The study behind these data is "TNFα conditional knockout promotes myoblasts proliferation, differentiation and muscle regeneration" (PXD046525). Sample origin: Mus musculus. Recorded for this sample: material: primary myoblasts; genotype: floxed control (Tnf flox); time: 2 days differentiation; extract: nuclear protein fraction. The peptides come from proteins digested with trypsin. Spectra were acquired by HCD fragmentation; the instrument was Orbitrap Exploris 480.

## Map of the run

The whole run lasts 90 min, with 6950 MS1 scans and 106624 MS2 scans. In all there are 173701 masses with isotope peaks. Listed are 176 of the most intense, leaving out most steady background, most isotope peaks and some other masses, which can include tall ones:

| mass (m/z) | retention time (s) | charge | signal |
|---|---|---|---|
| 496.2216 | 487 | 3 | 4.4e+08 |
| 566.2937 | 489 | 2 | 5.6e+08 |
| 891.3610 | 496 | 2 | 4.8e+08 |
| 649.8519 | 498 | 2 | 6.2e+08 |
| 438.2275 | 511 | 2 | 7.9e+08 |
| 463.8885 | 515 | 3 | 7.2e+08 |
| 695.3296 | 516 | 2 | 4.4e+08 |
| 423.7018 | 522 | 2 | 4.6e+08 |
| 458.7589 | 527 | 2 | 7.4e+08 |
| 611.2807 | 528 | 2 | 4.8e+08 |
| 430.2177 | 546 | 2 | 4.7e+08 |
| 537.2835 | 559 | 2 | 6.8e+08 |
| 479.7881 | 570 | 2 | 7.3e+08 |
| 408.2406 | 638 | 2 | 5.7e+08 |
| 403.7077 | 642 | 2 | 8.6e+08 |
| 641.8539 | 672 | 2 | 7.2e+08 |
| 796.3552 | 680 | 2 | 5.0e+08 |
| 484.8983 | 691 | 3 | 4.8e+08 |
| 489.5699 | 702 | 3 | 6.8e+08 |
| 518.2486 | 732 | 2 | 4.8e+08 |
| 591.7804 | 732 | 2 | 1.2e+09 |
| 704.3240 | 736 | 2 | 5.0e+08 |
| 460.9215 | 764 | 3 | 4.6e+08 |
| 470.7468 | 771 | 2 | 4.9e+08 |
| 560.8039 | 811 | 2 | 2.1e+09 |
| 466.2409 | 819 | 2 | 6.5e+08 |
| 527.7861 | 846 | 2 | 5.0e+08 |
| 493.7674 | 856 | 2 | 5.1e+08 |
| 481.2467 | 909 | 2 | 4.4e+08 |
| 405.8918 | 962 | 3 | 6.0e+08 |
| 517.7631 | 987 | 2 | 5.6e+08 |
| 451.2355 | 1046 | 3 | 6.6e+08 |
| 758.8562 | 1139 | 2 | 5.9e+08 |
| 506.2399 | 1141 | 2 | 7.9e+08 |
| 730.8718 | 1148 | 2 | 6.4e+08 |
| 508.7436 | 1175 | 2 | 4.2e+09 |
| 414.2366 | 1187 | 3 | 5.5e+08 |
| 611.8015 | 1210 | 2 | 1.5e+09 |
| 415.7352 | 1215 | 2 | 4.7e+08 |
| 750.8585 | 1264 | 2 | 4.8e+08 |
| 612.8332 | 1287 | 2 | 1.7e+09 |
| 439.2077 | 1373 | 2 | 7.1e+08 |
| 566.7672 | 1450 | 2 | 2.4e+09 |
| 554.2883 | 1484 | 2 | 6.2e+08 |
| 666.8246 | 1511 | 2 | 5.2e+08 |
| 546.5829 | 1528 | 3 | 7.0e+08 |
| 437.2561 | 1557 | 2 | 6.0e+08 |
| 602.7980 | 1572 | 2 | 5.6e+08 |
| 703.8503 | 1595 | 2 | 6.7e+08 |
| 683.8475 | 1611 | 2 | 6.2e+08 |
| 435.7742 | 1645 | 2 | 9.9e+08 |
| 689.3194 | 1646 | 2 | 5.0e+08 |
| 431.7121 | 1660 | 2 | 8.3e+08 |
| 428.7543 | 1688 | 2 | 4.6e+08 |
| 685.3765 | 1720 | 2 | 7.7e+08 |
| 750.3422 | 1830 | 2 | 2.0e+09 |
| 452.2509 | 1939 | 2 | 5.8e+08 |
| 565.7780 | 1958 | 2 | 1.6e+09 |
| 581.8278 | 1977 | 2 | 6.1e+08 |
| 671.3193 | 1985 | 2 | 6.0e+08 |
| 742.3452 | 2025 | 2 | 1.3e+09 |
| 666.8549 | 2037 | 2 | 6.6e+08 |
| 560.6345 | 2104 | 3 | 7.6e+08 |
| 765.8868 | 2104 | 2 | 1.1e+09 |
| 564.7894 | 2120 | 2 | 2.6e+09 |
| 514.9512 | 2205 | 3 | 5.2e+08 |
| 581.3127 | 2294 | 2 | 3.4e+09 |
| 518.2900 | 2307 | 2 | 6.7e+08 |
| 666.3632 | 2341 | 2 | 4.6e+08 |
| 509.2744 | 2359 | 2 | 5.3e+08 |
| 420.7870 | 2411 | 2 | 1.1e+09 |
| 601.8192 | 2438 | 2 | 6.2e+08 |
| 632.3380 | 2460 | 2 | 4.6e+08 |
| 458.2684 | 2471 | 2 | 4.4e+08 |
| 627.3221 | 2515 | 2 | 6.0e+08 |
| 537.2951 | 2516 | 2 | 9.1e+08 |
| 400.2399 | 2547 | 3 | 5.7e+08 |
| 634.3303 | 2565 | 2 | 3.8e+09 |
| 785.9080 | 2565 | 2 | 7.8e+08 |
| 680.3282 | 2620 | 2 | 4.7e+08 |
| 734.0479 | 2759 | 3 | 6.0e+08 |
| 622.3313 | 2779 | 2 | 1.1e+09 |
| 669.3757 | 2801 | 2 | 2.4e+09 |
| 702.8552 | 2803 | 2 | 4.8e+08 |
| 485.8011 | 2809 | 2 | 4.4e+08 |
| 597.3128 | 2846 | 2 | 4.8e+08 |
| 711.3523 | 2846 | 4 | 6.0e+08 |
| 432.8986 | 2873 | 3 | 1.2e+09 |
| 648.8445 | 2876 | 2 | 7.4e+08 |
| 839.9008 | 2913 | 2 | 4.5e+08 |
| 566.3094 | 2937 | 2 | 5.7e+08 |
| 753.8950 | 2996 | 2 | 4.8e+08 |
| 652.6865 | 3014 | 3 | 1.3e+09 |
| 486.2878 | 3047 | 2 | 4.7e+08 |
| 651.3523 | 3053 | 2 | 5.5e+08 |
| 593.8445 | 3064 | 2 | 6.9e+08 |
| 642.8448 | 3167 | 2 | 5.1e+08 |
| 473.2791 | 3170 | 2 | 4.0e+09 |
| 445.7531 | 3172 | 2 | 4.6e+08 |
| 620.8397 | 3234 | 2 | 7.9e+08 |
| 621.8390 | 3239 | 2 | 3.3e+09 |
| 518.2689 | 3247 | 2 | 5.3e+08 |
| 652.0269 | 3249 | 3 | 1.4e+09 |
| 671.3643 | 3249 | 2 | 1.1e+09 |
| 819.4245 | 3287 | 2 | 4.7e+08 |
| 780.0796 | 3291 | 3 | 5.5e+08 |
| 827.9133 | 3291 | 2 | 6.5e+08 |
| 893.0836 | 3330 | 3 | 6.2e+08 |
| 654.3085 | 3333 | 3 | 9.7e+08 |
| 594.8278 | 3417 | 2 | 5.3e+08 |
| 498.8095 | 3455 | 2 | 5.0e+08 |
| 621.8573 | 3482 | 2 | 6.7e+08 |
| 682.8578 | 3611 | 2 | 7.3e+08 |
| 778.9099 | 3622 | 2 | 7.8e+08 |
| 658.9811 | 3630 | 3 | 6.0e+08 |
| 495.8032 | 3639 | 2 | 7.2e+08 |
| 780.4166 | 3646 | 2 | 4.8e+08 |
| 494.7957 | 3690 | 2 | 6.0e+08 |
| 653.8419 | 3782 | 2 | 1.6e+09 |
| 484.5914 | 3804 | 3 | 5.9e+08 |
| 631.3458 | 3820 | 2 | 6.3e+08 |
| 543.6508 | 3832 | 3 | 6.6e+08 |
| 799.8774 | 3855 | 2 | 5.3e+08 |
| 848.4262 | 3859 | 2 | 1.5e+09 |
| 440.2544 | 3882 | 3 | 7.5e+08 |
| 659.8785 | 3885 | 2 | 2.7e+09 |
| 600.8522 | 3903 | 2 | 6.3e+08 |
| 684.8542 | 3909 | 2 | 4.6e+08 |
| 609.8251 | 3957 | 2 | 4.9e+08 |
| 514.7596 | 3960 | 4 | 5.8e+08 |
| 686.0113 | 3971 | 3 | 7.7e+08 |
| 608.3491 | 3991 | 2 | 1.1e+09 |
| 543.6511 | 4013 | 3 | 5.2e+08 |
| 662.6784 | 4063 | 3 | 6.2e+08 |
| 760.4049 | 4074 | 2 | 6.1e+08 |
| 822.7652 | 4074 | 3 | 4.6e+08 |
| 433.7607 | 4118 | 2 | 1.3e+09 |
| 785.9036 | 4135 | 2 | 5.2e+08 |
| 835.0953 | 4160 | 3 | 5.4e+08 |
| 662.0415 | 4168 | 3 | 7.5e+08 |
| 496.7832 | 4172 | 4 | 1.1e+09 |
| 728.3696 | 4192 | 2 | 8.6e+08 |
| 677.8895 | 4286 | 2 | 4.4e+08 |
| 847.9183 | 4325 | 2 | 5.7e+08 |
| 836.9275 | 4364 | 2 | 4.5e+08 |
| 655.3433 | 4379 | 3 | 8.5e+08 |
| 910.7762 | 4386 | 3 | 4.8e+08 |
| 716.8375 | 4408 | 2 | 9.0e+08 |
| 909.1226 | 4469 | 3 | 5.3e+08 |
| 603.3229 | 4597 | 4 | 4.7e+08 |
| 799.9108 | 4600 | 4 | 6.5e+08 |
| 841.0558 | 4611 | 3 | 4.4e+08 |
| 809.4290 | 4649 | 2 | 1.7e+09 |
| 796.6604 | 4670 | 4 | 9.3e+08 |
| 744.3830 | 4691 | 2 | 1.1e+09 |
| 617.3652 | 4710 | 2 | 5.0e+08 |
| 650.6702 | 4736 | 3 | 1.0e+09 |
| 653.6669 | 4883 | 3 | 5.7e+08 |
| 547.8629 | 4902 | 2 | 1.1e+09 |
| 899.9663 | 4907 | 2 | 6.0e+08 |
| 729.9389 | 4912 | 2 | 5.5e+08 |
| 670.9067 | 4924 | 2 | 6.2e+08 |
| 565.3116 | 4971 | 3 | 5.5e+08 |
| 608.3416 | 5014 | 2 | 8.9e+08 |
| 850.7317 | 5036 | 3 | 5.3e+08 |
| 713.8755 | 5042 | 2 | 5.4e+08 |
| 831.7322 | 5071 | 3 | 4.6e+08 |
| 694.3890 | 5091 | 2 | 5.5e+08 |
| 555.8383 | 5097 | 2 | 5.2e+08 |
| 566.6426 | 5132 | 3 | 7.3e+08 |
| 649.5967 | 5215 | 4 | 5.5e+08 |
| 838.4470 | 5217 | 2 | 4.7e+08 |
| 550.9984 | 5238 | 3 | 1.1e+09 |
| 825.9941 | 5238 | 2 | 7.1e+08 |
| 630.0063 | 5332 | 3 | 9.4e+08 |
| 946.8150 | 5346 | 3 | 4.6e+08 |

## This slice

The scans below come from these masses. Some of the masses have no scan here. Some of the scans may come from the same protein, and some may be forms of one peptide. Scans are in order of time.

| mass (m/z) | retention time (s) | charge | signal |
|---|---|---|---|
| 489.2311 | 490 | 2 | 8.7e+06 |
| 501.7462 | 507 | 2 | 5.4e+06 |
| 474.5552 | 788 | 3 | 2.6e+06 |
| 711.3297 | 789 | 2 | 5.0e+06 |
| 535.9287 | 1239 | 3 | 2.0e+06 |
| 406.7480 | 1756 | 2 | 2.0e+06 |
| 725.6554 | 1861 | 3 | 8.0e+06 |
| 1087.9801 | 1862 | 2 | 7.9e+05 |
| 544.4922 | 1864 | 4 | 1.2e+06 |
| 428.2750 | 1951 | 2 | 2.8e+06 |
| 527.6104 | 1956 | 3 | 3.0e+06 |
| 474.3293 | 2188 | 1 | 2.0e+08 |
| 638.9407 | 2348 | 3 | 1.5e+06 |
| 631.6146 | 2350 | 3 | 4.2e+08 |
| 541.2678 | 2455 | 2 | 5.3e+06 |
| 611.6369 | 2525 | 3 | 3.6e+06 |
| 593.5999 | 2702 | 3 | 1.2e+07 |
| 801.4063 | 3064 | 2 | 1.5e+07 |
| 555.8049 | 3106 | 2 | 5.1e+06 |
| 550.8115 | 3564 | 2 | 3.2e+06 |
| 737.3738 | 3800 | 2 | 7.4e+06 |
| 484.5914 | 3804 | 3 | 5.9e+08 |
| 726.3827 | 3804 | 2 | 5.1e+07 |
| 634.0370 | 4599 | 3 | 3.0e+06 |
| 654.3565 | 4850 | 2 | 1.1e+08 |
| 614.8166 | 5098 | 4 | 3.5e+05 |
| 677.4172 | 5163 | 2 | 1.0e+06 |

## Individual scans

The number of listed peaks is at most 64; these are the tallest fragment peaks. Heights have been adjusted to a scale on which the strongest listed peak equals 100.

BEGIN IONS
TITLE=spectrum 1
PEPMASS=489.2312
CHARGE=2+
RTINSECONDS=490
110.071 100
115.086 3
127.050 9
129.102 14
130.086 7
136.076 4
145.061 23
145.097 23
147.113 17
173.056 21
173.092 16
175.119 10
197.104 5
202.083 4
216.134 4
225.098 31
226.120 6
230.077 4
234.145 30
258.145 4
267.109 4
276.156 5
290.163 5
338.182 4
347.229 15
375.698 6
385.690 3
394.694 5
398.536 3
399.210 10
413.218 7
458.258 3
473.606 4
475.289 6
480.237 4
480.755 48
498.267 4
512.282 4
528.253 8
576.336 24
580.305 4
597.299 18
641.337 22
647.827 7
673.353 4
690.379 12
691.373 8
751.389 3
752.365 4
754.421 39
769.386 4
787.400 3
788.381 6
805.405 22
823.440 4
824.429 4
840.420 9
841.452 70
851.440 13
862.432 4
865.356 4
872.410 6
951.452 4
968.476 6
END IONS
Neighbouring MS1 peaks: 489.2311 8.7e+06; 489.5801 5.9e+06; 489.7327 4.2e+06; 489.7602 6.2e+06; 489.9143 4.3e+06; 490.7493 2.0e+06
Proposed peptides:
1. DGN[Deamidated]NTQLSK (moderate)
2. DGNN[Deamidated]TQLSK (very weak)
The peaks do not settle the modification site.
Fragment ions, assuming the first: y1-H2O (129.10); y1-NH3 (130.09); a2 (145.06); y1 (147.11); b2 (173.06); y2-H2O (216.13); y2 (234.15); y3 (347.23); y7-NH3(2+) (394.69); y4-NH3 (458.26); y4 (475.29); y5 (576.34); y6-NH3 (673.35); y6 (690.38); y7-H2O (787.40); y7-NH3 (788.38); y7 (805.41); y8 (862.43)

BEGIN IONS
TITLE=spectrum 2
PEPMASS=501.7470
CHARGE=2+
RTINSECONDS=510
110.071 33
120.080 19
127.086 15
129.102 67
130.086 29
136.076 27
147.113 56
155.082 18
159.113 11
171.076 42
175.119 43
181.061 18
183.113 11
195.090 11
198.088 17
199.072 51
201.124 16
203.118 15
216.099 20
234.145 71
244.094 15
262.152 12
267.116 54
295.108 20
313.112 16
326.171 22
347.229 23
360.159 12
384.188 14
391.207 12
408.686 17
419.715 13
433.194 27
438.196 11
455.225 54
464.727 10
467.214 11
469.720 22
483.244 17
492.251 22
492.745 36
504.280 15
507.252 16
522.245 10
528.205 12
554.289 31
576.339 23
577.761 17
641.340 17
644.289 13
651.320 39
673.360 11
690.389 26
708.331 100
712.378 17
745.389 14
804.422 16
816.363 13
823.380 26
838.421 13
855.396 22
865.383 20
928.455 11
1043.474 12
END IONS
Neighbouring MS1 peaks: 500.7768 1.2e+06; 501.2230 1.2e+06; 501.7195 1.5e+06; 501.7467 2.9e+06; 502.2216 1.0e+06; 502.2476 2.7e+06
Proposed peptides:
1. [Delta:H(2)C(2)]-DGNNTQLSK (strong)
Fragment ions: y1-H2O (129.10); y1-NH3 (130.09); y1 (147.11); a2 (171.08); b2-H2O (181.06); b2 (199.07); y2 (234.15); b3 (313.11); y3 (347.23); precursor-H2O(2+) (492.75); b5 (528.21); y5 (576.34); y7 (804.42)

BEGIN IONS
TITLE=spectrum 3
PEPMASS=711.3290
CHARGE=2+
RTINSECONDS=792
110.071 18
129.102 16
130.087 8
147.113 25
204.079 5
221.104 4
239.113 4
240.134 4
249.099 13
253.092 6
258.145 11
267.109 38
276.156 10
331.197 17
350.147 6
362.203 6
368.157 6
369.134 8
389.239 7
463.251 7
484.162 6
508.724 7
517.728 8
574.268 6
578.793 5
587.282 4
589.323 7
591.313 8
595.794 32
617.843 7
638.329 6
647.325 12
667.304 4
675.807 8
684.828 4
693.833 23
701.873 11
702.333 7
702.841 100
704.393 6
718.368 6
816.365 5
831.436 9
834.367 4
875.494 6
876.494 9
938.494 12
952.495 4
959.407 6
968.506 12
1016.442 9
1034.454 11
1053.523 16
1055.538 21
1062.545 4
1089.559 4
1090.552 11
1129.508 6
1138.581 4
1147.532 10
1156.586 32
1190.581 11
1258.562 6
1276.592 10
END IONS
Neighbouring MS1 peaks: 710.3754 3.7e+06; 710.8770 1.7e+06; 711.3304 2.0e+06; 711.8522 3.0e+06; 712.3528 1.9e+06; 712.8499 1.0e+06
Proposed peptides:
1. AC[Carbamidomethyl]HDSFIQTSQK (very strong)
Fragment ions: immonium H (110.07); y1-H2O (129.10); y1-NH3 (130.09); y1 (147.11); a2 (204.08); y2-NH3 (258.15); y3 (362.20); b3 (369.13); y4 (463.25); b4 (484.16); y10-NH3(2+) (587.28); y5 (591.31); y10(2+) (595.79); y11(2+) (675.81); y6 (704.39); y8 (938.49); b8 (959.41); y9 (1053.52); y10 (1190.58)

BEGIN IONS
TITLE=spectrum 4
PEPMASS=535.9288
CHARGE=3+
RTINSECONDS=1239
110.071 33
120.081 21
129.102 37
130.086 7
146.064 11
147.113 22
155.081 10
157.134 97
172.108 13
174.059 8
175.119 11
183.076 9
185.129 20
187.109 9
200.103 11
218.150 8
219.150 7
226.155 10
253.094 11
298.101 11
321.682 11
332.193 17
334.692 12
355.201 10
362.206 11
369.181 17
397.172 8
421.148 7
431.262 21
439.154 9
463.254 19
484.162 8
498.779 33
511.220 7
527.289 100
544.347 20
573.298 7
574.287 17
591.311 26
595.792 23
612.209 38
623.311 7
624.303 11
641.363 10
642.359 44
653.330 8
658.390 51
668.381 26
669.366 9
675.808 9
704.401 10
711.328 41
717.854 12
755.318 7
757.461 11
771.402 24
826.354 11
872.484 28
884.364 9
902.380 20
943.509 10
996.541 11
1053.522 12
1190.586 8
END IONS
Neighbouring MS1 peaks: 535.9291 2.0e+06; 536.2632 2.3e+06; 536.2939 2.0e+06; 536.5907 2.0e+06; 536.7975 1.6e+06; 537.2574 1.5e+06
Against scan 3, the neutral mass is about 184.12 Da heavier. Shared peaks include that scan's y3, y4, y5, y6, y9, y10, y10(2+) and y11(2+).
Proposed peptides:
1. AIAC[Carbamidomethyl]HDSFIQTSQK (very strong)
Fragment ions: immonium H (110.07); immonium F (120.08); y1-H2O (129.10); y1-NH3 (130.09); y1 (147.11); a2 (157.13); b2 (185.13); y3 (362.21); y4 (463.25); internal AC[Carbamidomethyl]HD (484.16); y5-H2O (573.30); y5-NH3 (574.29); y5 (591.31); y10(2+) (595.79); y11(2+) (675.81); y6 (704.40); y12(2+) (711.33); b7 (755.32); b8-H2O (884.36); b8 (902.38); y9 (1053.52); y10 (1190.59)

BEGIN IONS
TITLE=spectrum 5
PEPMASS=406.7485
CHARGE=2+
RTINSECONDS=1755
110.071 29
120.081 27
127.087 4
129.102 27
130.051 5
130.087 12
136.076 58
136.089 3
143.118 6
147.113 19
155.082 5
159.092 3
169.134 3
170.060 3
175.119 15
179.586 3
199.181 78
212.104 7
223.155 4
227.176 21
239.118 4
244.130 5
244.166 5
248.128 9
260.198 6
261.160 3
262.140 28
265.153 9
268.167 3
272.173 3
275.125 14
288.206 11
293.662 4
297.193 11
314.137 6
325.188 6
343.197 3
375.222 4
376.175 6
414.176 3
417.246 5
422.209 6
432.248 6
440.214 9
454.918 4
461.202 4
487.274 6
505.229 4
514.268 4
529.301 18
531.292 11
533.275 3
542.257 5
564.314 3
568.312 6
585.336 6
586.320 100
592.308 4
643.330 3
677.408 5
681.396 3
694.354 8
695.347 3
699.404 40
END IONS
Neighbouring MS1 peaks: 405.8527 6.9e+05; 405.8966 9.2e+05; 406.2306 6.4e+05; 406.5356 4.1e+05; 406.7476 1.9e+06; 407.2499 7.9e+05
Proposed peptides:
1. ILGPGLN[Deamidated]K (very strong)
Fragment ions: internal GP-CO (127.09); y1-H2O (129.10); y1-NH3 (130.09); y1 (147.11); internal GP (155.08); a2 (199.18); internal GPG (212.10); b2 (227.18); y2-H2O (244.13); y2 (262.14); y5(2+) (265.15); internal LGP (268.17); y6(2+) (293.66); internal LGPG (325.19); y3 (375.22); y4 (432.25); y5 (529.30); y6 (586.32); y7 (699.40)

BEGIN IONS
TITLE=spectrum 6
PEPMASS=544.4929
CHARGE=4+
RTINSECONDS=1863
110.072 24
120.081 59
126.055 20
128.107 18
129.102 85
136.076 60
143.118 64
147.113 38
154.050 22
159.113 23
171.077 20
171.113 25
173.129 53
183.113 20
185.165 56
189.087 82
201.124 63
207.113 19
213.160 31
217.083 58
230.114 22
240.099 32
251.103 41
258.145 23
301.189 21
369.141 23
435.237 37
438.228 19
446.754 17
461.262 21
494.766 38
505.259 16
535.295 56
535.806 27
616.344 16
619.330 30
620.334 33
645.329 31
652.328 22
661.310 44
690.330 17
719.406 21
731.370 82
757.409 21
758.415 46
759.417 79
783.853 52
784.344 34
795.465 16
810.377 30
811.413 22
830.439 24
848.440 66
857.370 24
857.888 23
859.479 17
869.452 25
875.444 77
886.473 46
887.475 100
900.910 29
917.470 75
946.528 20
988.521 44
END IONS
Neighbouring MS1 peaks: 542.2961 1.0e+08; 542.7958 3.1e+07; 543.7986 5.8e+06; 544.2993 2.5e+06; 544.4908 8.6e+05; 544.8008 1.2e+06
Proposed peptides:
1. SEASSFSASHHMTYFEASAK (strong)
Fragment ions: immonium H (110.07); immonium F (120.08); y1-H2O (129.10); immonium Y (136.08); y1 (147.11); a2 (189.09); y2-NH3 (201.12); b2 (217.08); internal ASA (230.11); y5 (505.26); y6 (652.33); y11(2+) (661.31); y14(2+) (783.85); y16(2+) (900.91)

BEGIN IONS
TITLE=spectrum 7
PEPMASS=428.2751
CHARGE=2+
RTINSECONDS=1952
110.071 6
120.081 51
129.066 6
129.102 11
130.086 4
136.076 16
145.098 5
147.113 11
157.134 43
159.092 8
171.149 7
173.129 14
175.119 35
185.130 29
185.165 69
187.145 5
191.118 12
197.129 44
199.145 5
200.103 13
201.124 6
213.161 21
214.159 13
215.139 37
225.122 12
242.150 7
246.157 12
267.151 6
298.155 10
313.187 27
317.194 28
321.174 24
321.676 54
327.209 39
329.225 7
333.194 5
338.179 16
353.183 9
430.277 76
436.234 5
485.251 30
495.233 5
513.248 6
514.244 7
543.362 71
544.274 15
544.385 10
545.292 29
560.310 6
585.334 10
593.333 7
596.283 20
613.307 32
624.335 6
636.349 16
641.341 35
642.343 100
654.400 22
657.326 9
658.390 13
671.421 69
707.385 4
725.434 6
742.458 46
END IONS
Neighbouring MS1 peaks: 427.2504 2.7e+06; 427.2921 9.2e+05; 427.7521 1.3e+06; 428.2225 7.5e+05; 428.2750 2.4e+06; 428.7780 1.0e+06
Proposed peptides:
1. LAQILAAR (very strong)
Fragment ions: a2 (157.13); y1 (175.12); b2 (185.13); y2 (246.16); b3 (313.19); y3 (317.19); y4 (430.28); y5 (543.36); y6-NH3 (654.40); y6 (671.42); y7-NH3 (725.43); y7 (742.46)

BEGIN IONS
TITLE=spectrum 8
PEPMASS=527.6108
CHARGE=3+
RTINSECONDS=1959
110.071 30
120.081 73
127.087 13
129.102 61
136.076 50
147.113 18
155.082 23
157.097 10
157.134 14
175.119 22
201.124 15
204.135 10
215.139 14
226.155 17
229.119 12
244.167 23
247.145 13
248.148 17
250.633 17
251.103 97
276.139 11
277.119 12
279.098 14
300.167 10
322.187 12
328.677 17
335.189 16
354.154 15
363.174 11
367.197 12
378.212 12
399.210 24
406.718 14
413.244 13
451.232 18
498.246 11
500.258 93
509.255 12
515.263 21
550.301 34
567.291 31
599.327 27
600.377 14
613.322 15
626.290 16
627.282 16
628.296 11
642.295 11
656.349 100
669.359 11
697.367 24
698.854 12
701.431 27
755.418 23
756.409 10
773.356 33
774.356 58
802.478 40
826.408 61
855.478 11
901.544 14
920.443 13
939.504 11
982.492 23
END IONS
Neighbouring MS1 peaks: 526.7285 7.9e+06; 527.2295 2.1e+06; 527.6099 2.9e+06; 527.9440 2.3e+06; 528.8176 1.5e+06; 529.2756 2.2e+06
Proposed peptides:
1. AIHEVFEVGVTSHR (very strong)
Fragment ions: immonium H (110.07); immonium F (120.08); internal VG-CO (129.10); internal VG (157.10); a2 (157.13); y1 (175.12); internal VT (201.12); internal EV (229.12); internal VF (247.15); y4(2+) (250.63); internal FE (277.12); y5(2+) (300.17); b3 (322.19); y6(2+) (328.68); y7(2+) (378.21); y3 (399.21); b4 (451.23); y4 (500.26); b5 (550.30); y5 (599.33); y6 (656.35); b6 (697.37); y12(2+) (698.85); y7 (755.42); b7 (826.41); b9 (982.49)

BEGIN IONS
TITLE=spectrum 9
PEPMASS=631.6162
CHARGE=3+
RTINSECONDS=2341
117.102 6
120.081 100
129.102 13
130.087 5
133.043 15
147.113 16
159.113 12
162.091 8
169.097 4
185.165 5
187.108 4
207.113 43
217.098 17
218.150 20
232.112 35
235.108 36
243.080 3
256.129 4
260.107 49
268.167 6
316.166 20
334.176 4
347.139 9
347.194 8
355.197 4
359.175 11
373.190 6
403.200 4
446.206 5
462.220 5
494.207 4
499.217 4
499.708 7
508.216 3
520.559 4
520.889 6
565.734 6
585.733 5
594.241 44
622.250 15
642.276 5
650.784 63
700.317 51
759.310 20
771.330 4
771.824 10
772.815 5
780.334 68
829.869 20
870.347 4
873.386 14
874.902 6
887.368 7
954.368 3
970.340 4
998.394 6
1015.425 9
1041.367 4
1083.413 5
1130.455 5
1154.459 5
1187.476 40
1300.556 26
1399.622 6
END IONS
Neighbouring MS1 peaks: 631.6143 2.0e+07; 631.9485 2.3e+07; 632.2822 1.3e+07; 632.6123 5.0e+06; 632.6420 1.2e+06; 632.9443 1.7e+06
Proposed peptides:
1. FSVC[Carbamidomethyl]VLGDQQHC[Carbamidomethyl]DEAK (very strong)
Fragment ions: immonium F (120.08); y1-H2O (129.10); y1-NH3 (130.09); immonium C(cam) (133.04); y1 (147.11); internal SV-CO (159.11); internal SV-H2O (169.10); internal SV (187.11); a2 (207.11); b2-H2O (217.10); y2 (218.15); internal VC[Carbamidomethyl]-CO (232.11); b2 (235.11); internal VC[Carbamidomethyl] (260.11); b3-H2O (316.17); b3 (334.18); internal SVC[Carbamidomethyl] (347.14); y3 (347.19); internal VC[Carbamidomethyl]V (359.18); internal C[Carbamidomethyl]VL (373.19); internal SVC[Carbamidomethyl]V (446.21); y4 (462.22); b4 (494.21); y8-H2O(2+) (499.22); y8-NH3(2+) (499.71); y8(2+) (508.22); y13(3+) (520.56); y13(3+) iso1 (520.89); y9(2+) (565.73); y10-NH3(2+) (585.73); y10(2+) (594.24); y5 (622.25); y11-NH3(2+) (642.28); y11(2+) (650.78); y12(2+) (700.32); y6 (759.31); y13-H2O(2+) (771.33); y13-NH3(2+) (771.82); y13(2+) (780.33); y14(2+) (829.87); y7-NH3 (870.35); y15(2+) (873.39); y7 (887.37); y8-NH3 (998.39); y8 (1015.43); y9 (1130.46); y10 (1187.48); y11 (1300.56); y12 (1399.62)

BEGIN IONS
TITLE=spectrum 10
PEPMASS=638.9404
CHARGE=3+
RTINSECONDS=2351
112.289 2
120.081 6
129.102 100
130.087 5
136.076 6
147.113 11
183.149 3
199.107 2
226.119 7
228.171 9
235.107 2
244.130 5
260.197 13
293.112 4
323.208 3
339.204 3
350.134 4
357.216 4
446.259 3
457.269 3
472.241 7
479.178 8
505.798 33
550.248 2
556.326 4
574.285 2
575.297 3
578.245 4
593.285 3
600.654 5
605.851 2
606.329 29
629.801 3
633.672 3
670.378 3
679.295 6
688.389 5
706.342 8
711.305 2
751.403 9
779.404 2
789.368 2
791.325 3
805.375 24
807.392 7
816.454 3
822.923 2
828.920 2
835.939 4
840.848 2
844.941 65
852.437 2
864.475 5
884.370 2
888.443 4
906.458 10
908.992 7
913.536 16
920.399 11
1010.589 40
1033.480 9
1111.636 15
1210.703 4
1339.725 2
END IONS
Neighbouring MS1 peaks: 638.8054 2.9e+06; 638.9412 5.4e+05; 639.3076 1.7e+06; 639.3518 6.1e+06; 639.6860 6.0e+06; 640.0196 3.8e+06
Proposed peptides:
1. FSVC[Carbamidomethyl]VLGDQQHC[Carbamidomethyl]DEAK + a sodium ion in place of a proton (+21.982 Da) (site open) (weak)
Fragment ions: immonium F (120.08); y1-H2O (129.10); y1-NH3 (130.09); y1 (147.11); b2 (235.11); b5 (593.29); y12(2+) (711.31); y13(2+) (791.33); y14(2+) (840.85); y15(2+) (884.37)

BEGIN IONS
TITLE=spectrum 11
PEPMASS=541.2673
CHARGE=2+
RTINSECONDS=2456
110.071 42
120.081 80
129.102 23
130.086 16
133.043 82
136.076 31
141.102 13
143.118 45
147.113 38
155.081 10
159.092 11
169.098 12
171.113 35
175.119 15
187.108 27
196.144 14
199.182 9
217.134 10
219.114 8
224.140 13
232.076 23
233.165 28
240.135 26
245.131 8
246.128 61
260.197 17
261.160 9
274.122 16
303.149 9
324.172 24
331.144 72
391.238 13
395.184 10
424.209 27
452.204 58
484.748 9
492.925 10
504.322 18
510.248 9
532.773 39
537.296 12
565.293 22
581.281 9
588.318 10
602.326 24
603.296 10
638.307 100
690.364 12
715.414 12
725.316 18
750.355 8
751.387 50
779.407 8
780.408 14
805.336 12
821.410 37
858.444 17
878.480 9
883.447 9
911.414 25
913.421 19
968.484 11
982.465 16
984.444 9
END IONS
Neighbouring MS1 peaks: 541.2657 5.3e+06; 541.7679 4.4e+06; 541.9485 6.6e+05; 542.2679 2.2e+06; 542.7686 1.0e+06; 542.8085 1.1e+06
Proposed peptides: not identified

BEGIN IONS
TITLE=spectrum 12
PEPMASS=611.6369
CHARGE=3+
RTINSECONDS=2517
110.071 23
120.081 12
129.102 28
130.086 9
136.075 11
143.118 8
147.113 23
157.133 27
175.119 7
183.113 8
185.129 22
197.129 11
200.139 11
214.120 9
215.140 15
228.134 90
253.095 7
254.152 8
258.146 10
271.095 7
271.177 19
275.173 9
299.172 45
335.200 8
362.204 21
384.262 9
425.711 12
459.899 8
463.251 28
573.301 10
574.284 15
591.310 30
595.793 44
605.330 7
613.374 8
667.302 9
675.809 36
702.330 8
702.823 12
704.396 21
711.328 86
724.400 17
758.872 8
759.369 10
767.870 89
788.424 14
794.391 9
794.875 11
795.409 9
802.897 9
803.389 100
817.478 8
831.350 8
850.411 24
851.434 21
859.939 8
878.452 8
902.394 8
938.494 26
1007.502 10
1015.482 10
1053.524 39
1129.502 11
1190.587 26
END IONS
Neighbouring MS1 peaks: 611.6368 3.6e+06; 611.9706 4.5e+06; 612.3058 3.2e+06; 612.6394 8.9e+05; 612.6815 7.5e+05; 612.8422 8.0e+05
Compared with scan 4, the neutral mass is about 227.12 Da heavier. The peaks in common include scan 4's y4, y5, y6, y9, y10, y10(2+), y11(2+) and y12(2+). Shifted by that mass: that scan's b8 to 1129.50 (b11 here).
Proposed peptides:
1. GGLAIAC[Carbamidomethyl]HDSFIQTSQK (very strong)
Fragment ions: immonium H (110.07); immonium F (120.08); y1-H2O (129.10); y1-NH3 (130.09); y1 (147.11); internal LA-CO (157.13); internal LA (185.13); a3 (200.14); b3 (228.13); internal HD (253.10); y2-NH3 (258.15); a4 (271.18); y2 (275.17); b4 (299.17); y3 (362.20); y4 (463.25); y5-H2O (573.30); y5-NH3 (574.28); y5 (591.31); y10(2+) (595.79); y11-NH3(2+) (667.30); y11(2+) (675.81); y6 (704.40); y12(2+) (711.33); y13-H2O(2+) (758.87); y13-H2O(2+) iso1 (759.37); y13(2+) (767.87); y14-NH3(2+) (794.88); y14(2+) (803.39); y15(2+) (859.94); y8 (938.49); y9 (1053.52); b11 (1129.50); y10 (1190.59)

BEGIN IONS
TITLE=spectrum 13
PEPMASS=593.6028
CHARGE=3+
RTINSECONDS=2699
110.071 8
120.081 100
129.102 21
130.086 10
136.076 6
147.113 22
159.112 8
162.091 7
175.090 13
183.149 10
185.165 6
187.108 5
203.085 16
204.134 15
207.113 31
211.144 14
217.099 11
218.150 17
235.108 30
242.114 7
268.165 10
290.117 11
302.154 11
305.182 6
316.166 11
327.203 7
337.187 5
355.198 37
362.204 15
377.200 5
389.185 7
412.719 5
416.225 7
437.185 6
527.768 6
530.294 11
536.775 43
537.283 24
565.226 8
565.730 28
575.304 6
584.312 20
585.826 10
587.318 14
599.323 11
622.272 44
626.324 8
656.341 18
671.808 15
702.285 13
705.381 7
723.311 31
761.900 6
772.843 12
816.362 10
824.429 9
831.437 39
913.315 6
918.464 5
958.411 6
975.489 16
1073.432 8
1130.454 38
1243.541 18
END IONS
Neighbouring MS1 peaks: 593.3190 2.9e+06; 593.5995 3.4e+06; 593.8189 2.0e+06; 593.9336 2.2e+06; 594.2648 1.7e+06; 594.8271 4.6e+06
Against scan 9, the neutral mass is about 114.04 Da lighter. The peaks in common include that scan's b2, y1 and y2. Shifted by that mass, divided by the ion's charge: scan 9's y10 to 1073.43 (y9 here), y13(2+) to 723.31, y14(2+) to 772.84, y15(2+) to 816.36.
Proposed peptides:
1. FSVCVLGDQQHCDEAK (very strong)
Fragment ions: immonium H (110.07); immonium F (120.08); y1-H2O (129.10); y1-NH3 (130.09); y1 (147.11); internal SV-CO (159.11); internal VC-CO (175.09); internal SV (187.11); internal VC (203.09); a2 (207.11); b2-H2O (217.10); y2 (218.15); b2 (235.11); internal SVC (290.12); internal VCV (302.15); b3-H2O (316.17); internal SVCV (389.19); b4 (437.19); y5 (565.23); y10(2+) (565.73); y11(2+) (622.27); y12(2+) (671.81); y6 (702.29); y13(2+) (723.31); y14(2+) (772.84); y15(2+) (816.36); y8 (958.41); y9 (1073.43); y10 (1130.45); y11 (1243.54)

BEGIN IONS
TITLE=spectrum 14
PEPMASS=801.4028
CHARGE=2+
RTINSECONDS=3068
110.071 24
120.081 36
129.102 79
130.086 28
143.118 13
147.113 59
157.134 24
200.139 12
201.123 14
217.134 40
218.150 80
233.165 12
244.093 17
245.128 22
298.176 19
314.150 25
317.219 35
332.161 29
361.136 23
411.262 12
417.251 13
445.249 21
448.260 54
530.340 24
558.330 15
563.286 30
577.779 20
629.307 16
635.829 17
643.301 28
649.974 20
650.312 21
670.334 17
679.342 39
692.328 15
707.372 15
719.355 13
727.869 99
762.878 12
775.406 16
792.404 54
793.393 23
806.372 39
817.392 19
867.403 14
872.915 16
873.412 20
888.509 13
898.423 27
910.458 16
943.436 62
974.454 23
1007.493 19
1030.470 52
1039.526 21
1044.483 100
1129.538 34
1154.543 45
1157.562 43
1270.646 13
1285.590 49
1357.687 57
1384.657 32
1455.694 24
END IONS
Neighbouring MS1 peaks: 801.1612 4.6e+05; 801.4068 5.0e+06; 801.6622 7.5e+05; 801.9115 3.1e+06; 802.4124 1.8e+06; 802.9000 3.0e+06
Proposed peptides:
1. FPSLLTHNEN[Deamidated]MVAK (very strong)
Fragment ions: immonium H (110.07); immonium F (120.08); y1-H2O (129.10); y1-NH3 (130.09); y1 (147.11); y2-H2O (200.14); y2-NH3 (201.12); a2 (217.13); y2 (218.15); internal NE (244.09); b2 (245.13); internal PSL (298.18); b3-H2O (314.15); y3 (317.22); b3 (332.16); internal PSLL (411.26); a4 (417.25); b4 (445.25); y4 (448.26); b5 (558.33); y5 (563.29); b10(2+) (577.78); y11(2+) (635.83); b11(2+) (643.30); y12-H2O(2+) (670.33); y12(2+) (679.34); y6 (692.33); y13(2+) (727.87); precursor-H2O(2+) (792.40); y7 (806.37); y8 (943.44); b9 (1039.53); y9 (1044.48); b10 (1154.54); y10 (1157.56); y11 (1270.65); b11 (1285.59); y12 (1357.69); b12 (1384.66); b13 (1455.69)

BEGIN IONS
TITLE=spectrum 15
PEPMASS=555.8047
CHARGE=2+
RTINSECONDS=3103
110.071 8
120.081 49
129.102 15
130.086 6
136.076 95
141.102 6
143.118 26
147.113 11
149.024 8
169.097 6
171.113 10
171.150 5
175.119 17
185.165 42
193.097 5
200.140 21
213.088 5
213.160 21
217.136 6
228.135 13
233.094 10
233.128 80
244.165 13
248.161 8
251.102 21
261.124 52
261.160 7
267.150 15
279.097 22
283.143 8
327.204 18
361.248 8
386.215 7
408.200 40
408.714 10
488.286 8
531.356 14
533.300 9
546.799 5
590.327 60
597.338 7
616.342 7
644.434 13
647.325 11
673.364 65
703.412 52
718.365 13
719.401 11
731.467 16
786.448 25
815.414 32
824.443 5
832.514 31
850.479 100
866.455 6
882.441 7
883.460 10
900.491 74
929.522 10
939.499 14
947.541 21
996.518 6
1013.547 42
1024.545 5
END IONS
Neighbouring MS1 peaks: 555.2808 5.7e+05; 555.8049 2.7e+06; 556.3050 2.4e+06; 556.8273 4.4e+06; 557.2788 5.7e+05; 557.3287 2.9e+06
Proposed peptides:
1. YDTSLGLLTK (very strong)
Fragment ions: y1-H2O (129.10); y1-NH3 (130.09); immonium Y (136.08); y1 (147.11); y2 (248.16); a2 (251.10); b2 (279.10); y3 (361.25); y5 (531.36); precursor-H2O(2+) (546.80); y6 (644.43); y7 (731.47); y8 (832.51); y9-H2O (929.52); y9 (947.54)

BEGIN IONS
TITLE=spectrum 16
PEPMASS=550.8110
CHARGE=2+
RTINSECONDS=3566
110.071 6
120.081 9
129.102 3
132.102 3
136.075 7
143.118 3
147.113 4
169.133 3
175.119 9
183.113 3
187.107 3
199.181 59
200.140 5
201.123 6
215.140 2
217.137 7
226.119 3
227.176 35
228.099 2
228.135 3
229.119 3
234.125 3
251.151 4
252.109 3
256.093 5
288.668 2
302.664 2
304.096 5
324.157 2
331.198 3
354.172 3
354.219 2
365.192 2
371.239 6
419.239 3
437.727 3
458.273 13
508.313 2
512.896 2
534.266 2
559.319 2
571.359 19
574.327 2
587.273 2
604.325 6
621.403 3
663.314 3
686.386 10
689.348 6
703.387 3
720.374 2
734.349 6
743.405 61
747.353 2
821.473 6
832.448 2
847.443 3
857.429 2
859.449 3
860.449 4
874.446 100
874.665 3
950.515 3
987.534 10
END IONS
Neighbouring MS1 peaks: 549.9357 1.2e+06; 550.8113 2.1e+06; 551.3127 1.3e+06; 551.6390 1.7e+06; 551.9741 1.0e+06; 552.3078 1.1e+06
Proposed peptides:
1. LLMGDLSPVR (very strong)
Fragment ions: y1 (175.12); internal LS-H2O (183.11); a2 (199.18); internal LS (201.12); b2 (227.18); internal DL (229.12); internal MGD (304.10); y3 (371.24); y8(2+) (437.73); y4 (458.27); y5 (571.36); y6 (686.39); y7 (743.41); y8 (874.45); y9 (987.53)
Probably mixed in: LHPQQVEAELFLTK (3+, m/z 551.64): y1 (147.11); b2 (251.15); y4 (508.31); b5 (604.33); b6 (703.39); y7 (821.47); y8 (950.52)

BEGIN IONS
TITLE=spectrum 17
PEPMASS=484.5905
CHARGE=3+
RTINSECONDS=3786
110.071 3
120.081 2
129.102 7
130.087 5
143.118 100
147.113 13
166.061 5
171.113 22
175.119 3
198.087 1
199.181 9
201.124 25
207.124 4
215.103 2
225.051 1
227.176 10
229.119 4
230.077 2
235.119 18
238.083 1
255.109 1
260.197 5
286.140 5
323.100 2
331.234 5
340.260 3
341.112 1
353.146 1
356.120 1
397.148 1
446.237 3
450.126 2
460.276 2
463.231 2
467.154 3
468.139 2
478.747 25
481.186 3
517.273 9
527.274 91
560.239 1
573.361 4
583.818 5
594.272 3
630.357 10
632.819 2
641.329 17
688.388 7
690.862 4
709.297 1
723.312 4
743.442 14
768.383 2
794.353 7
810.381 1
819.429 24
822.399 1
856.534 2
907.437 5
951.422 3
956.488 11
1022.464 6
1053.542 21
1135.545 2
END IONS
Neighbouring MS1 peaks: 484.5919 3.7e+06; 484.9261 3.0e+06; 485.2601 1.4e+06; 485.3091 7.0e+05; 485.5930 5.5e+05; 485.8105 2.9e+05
Proposed peptides:
1. AVDIPHMDIEALK (very strong)
Fragment ions: immonium H (110.07); y1-H2O (129.10); y1-NH3 (130.09); a2 (143.12); y1 (147.11); b2 (171.11); internal DI-CO (201.12); internal PH-CO (207.12); internal VD (215.10); internal DI (229.12); internal PH (235.12); y2 (260.20); b3 (286.14); y3 (331.23); y4 (460.28); internal DIPH (463.23); y8(2+) (478.75); internal PHMD (481.19); y9(2+) (527.27); y5 (573.36); y10(2+) (583.82); internal PHMDI (594.27); y11-NH3(2+) (632.82); y11(2+) (641.33); y6 (688.39); y12(2+) (690.86); internal PHMDIE (723.31); y7 (819.43); y8 (956.49); y9 (1053.54)
Probably mixed in: LLLLAGVDR (2+, m/z 485.31): y1 (175.12); b2 (227.18); b3 (340.26); y4 (446.24); y5 (517.27); y6 (630.36); y7 (743.44)

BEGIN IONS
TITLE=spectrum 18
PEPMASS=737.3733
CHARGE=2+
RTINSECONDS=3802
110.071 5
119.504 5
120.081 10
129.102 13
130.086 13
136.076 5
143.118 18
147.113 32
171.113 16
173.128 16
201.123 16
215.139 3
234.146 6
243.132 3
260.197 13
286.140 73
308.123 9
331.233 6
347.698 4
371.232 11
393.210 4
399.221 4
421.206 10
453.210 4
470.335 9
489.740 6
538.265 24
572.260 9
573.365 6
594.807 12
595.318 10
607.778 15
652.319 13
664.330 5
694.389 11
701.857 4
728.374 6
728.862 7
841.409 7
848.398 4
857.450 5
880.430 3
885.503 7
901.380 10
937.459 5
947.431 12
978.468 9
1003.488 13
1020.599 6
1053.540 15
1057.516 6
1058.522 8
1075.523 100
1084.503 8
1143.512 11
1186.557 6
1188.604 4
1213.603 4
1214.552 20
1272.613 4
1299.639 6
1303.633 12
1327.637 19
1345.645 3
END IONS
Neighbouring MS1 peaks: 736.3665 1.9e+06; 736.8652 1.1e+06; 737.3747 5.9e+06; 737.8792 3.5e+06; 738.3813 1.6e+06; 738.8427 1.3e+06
Relative to scan 17, the neutral mass is about 21.98 Da heavier. Shared peaks include that scan's b2, b3, y1, y2, y3 and y5. Moved by the same mass, divided by the ion's charge: that scan's y7 to 841.41, y8 to 978.47, y8(2+) to 489.74, y9 to 1075.52, y9(2+) to 538.27.
Proposed peptides:
1. AVDIPHMDIEALK plus a sodium ion in place of a proton (+21.982 Da), site not determined (strong)
Fragment ions: immonium H (110.07); y1-H2O (129.10); y1-NH3 (130.09); a2 (143.12); y1 (147.11); b2 (171.11); internal IE-CO (215.14); internal IE (243.13); y2 (260.20); b3 (286.14); y3 (331.23); a4 (371.23); b4 (399.22); y7(2+) (421.21); y8(2+) (489.74); y9(2+) (538.27); b10(2+) (572.26); y5 (573.37); y10(2+) (594.81); b11(2+) (607.78); y11(2+) (652.32); y12(2+) (701.86); precursor-H2O(2+) (728.37); precursor-NH3(2+) (728.86); y7 (841.41); b8 (901.38); y8 (978.47); y9-H2O (1057.52); y9 (1075.52); b10 (1143.51); a11 (1186.56); y10 (1188.60); b11 (1214.55); a12 (1299.64); y11 (1303.63); b12 (1327.64)

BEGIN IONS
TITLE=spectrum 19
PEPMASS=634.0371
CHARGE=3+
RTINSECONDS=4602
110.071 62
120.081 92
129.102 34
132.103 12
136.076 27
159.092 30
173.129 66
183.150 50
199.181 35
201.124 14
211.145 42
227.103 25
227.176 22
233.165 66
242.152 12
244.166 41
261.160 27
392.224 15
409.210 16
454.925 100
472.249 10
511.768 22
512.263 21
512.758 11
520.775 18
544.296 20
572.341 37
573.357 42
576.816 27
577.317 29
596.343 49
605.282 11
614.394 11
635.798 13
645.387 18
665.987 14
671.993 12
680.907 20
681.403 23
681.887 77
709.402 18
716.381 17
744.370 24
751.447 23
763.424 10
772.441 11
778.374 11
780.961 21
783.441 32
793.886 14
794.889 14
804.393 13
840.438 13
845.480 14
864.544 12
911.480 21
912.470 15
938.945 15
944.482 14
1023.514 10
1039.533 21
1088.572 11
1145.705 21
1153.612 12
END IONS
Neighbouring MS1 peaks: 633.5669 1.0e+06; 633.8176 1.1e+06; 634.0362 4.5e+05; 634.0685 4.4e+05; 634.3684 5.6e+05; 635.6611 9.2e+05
Proposed peptides:
1. LPESLAGSPALLHLGSLPK (very strong)
Fragment ions: immonium H (110.07); y1-H2O (129.10); a2 (183.15); b2 (211.15); y5-H2O(2+) (242.15); y2 (244.17); b4-H2O (409.21); y11(2+) (573.36); y18(3+) (596.34); y6 (614.39); y13(2+) (645.39); y14(2+) (680.91); y7 (751.45); b16-H2O(2+) (763.42); b16(2+) (772.44); y16(2+) (780.96); y17(2+) (845.48); y8 (864.54); y11 (1145.71)

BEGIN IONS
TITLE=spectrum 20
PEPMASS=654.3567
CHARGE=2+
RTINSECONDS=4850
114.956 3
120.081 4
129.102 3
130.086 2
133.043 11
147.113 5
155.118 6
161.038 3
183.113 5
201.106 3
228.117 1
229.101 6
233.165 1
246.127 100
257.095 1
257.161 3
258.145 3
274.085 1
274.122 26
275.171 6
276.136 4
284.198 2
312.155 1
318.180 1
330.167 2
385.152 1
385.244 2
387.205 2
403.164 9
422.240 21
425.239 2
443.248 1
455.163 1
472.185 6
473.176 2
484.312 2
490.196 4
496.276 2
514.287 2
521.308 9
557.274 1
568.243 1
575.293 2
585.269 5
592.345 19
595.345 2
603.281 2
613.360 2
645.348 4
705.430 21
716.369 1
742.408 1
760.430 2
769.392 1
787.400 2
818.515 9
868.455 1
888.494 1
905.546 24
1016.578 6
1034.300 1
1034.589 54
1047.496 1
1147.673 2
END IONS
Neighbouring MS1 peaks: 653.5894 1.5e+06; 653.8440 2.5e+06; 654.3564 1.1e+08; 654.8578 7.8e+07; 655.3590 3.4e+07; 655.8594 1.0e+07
Proposed peptides:
1. C[Carbamidomethyl]IESLIAVFQK (very strong)
Fragment ions: immonium F (120.08); y1-H2O (129.10); y1-NH3 (130.09); a1 (133.04); y1 (147.11); a2 (246.13); y2-H2O (257.16); y2-NH3 (258.15); b2 (274.12); y2 (275.17); internal FQ (276.14); internal IAV (284.20); internal IES-H2O (312.16); internal AVF (318.18); internal IES (330.17); b3-H2O (385.15); internal SLIA (385.24); b3 (403.16); y3 (422.24); internal IESL (443.25); b4-H2O (472.19); b4 (490.20); y4 (521.31); b5-H2O (585.27); y5 (592.35); b5 (603.28); precursor-H2O(2+) (645.35); y6 (705.43); b6 (716.37); b7-H2O (769.39); b7 (787.40); y7 (818.52); b8-H2O (868.46); y8 (905.55); y9-H2O (1016.58); y9 (1034.59); y10 (1147.67)

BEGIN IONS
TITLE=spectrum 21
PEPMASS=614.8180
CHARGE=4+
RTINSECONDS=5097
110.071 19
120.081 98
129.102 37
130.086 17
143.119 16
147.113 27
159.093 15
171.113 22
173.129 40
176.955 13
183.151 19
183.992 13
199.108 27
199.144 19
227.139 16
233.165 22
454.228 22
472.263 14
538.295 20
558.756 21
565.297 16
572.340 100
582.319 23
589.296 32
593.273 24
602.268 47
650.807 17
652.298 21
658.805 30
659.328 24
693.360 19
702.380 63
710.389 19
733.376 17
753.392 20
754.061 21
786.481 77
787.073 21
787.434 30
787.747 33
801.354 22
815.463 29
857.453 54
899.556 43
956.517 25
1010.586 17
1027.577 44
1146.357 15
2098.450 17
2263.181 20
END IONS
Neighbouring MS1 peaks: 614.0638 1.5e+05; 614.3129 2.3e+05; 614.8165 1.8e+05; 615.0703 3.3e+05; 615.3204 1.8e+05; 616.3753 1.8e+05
Proposed peptides:
1. PTETERC[Carbamidomethyl]IESLIAVFQKYSGK (very strong)
Fragment ions: immonium F (120.08); y1-H2O (129.10); y1-NH3 (130.09); y1 (147.11); a2 (171.11); b2 (199.11); y4 (454.23); b9(2+) (558.76); y5-NH3 (565.30); y5 (582.32); b10-H2O(2+) (593.27); b10(2+) (602.27); b11(2+) (658.81); y6-NH3 (693.36); y6 (710.39); y19(3+) (753.39); y20(3+) (787.07); y7 (857.45); y8 (956.52); y9 (1027.58)
Probably mixed in: IFQEALIQITLPTVQK (3+, m/z 614.70): y5 (572.34); b5 (589.30); b6 (702.38); b7 (815.46); y8 (899.56)

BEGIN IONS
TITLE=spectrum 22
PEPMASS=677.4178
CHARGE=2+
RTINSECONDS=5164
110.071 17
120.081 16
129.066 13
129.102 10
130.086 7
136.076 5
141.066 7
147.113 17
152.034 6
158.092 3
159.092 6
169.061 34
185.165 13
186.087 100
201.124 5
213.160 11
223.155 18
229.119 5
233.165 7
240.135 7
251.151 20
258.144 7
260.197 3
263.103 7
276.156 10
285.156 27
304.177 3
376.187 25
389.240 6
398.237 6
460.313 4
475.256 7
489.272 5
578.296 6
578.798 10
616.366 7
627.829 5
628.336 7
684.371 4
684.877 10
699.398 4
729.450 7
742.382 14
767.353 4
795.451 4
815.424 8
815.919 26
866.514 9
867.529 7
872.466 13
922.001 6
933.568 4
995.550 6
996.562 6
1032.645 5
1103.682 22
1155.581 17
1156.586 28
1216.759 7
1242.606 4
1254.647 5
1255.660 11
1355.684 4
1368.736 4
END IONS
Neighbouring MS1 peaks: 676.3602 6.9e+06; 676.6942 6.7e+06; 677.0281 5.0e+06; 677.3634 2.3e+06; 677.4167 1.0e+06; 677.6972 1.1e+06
Proposed peptides:
1. HLAVNFLVSLLK (very strong)
Fragment ions: immonium H (110.07); immonium F (120.08); y1-H2O (129.10); y1-NH3 (130.09); y1 (147.11); a2 (223.16); b2 (251.15); y2 (260.20); internal AVN (285.16); b3-H2O (304.18); internal LAVN (398.24); y4 (460.31); b7 (795.45); y8 (933.57); y9 (1032.65); y10 (1103.68); y11 (1216.76)

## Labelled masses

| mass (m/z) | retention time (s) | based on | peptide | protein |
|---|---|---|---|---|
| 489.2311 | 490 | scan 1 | DGN[Deamidated]NTQLSK (site uncertain) | S100a11 |
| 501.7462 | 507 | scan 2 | [Delta:H(2)C(2)]-DGNNTQLSK | S100a11 |
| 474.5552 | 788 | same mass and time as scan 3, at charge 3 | AC[Carbamidomethyl]HDSFIQTSQK | S100a11 |
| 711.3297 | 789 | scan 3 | AC[Carbamidomethyl]HDSFIQTSQK | S100a11 |
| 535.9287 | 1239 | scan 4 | AIAC[Carbamidomethyl]HDSFIQTSQK | S100a11 |
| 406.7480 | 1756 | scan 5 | ILGPGLN[Deamidated]K | Rpl10a |
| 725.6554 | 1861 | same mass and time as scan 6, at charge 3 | SEASSFSASHHMTYFEASAK | Rras |
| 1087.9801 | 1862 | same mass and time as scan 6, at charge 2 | SEASSFSASHHMTYFEASAK | Rras |
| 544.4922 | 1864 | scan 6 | SEASSFSASHHMTYFEASAK | Rras |
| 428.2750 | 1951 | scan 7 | LAQILAAR | Otud6b |
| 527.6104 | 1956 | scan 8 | AIHEVFEVGVTSHR | Rragc |
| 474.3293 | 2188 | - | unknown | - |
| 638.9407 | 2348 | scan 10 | FSVC[Carbamidomethyl]VLGDQQHC[Carbamidomethyl]DEAK and a sodium ion in place of a proton (+21.982 Da), position not fixed by the fragments (only a guess) | a variant or close relative of Rpl10a, if the peptide is right |
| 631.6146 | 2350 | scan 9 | FSVC[Carbamidomethyl]VLGDQQHC[Carbamidomethyl]DEAK | a variant or close relative of Rpl10a |
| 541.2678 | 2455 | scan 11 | unknown | - |
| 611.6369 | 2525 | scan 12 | GGLAIAC[Carbamidomethyl]HDSFIQTSQK | S100a11 |
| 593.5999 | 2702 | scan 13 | FSVCVLGDQQHCDEAK | a variant or close relative of Rpl10a |
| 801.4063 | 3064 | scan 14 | FPSLLTHNEN[Deamidated]MVAK | Rpl10a |
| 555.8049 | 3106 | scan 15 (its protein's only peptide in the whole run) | YDTSLGLLTK | E2f2 (or a close relative) (rests on one peptide) |
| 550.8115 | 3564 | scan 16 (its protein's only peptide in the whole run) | LLMGDLSPVR | Abcf3 (rests on one peptide) |
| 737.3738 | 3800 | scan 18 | AVDIPHMDIEALK plus a sodium ion in place of a proton (+21.982 Da), site not determined | Rpl10a |
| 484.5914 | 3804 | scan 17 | AVDIPHMDIEALK | Rpl10a |
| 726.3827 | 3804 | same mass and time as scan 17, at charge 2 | AVDIPHMDIEALK | Rpl10a |
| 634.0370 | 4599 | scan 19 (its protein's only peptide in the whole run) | LPESLAGSPALLHLGSLPK | Lama5 (rests on one peptide) |
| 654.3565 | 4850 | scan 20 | C[Carbamidomethyl]IESLIAVFQK | S100a11 |
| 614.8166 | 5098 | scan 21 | PTETERC[Carbamidomethyl]IESLIAVFQKYSGK | S100a11 |
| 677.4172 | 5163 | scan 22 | HLAVNFLVSLLK | Rpl10a |

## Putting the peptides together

- Scans 1, 2, 3, 4, 12, 20 and 21: 6 peptides of Protein S100-A11 (S100a11, P50543). These scans cover residues 2-31 and 80-96 of its 98 residues.
- Scans 5, 9, 13, 14, 17, 18 and 22: 5 peptides of Large ribosomal subunit protein uL1 (Rpl10a, P53026) or of its close relatives. Scan 10 may belong here too.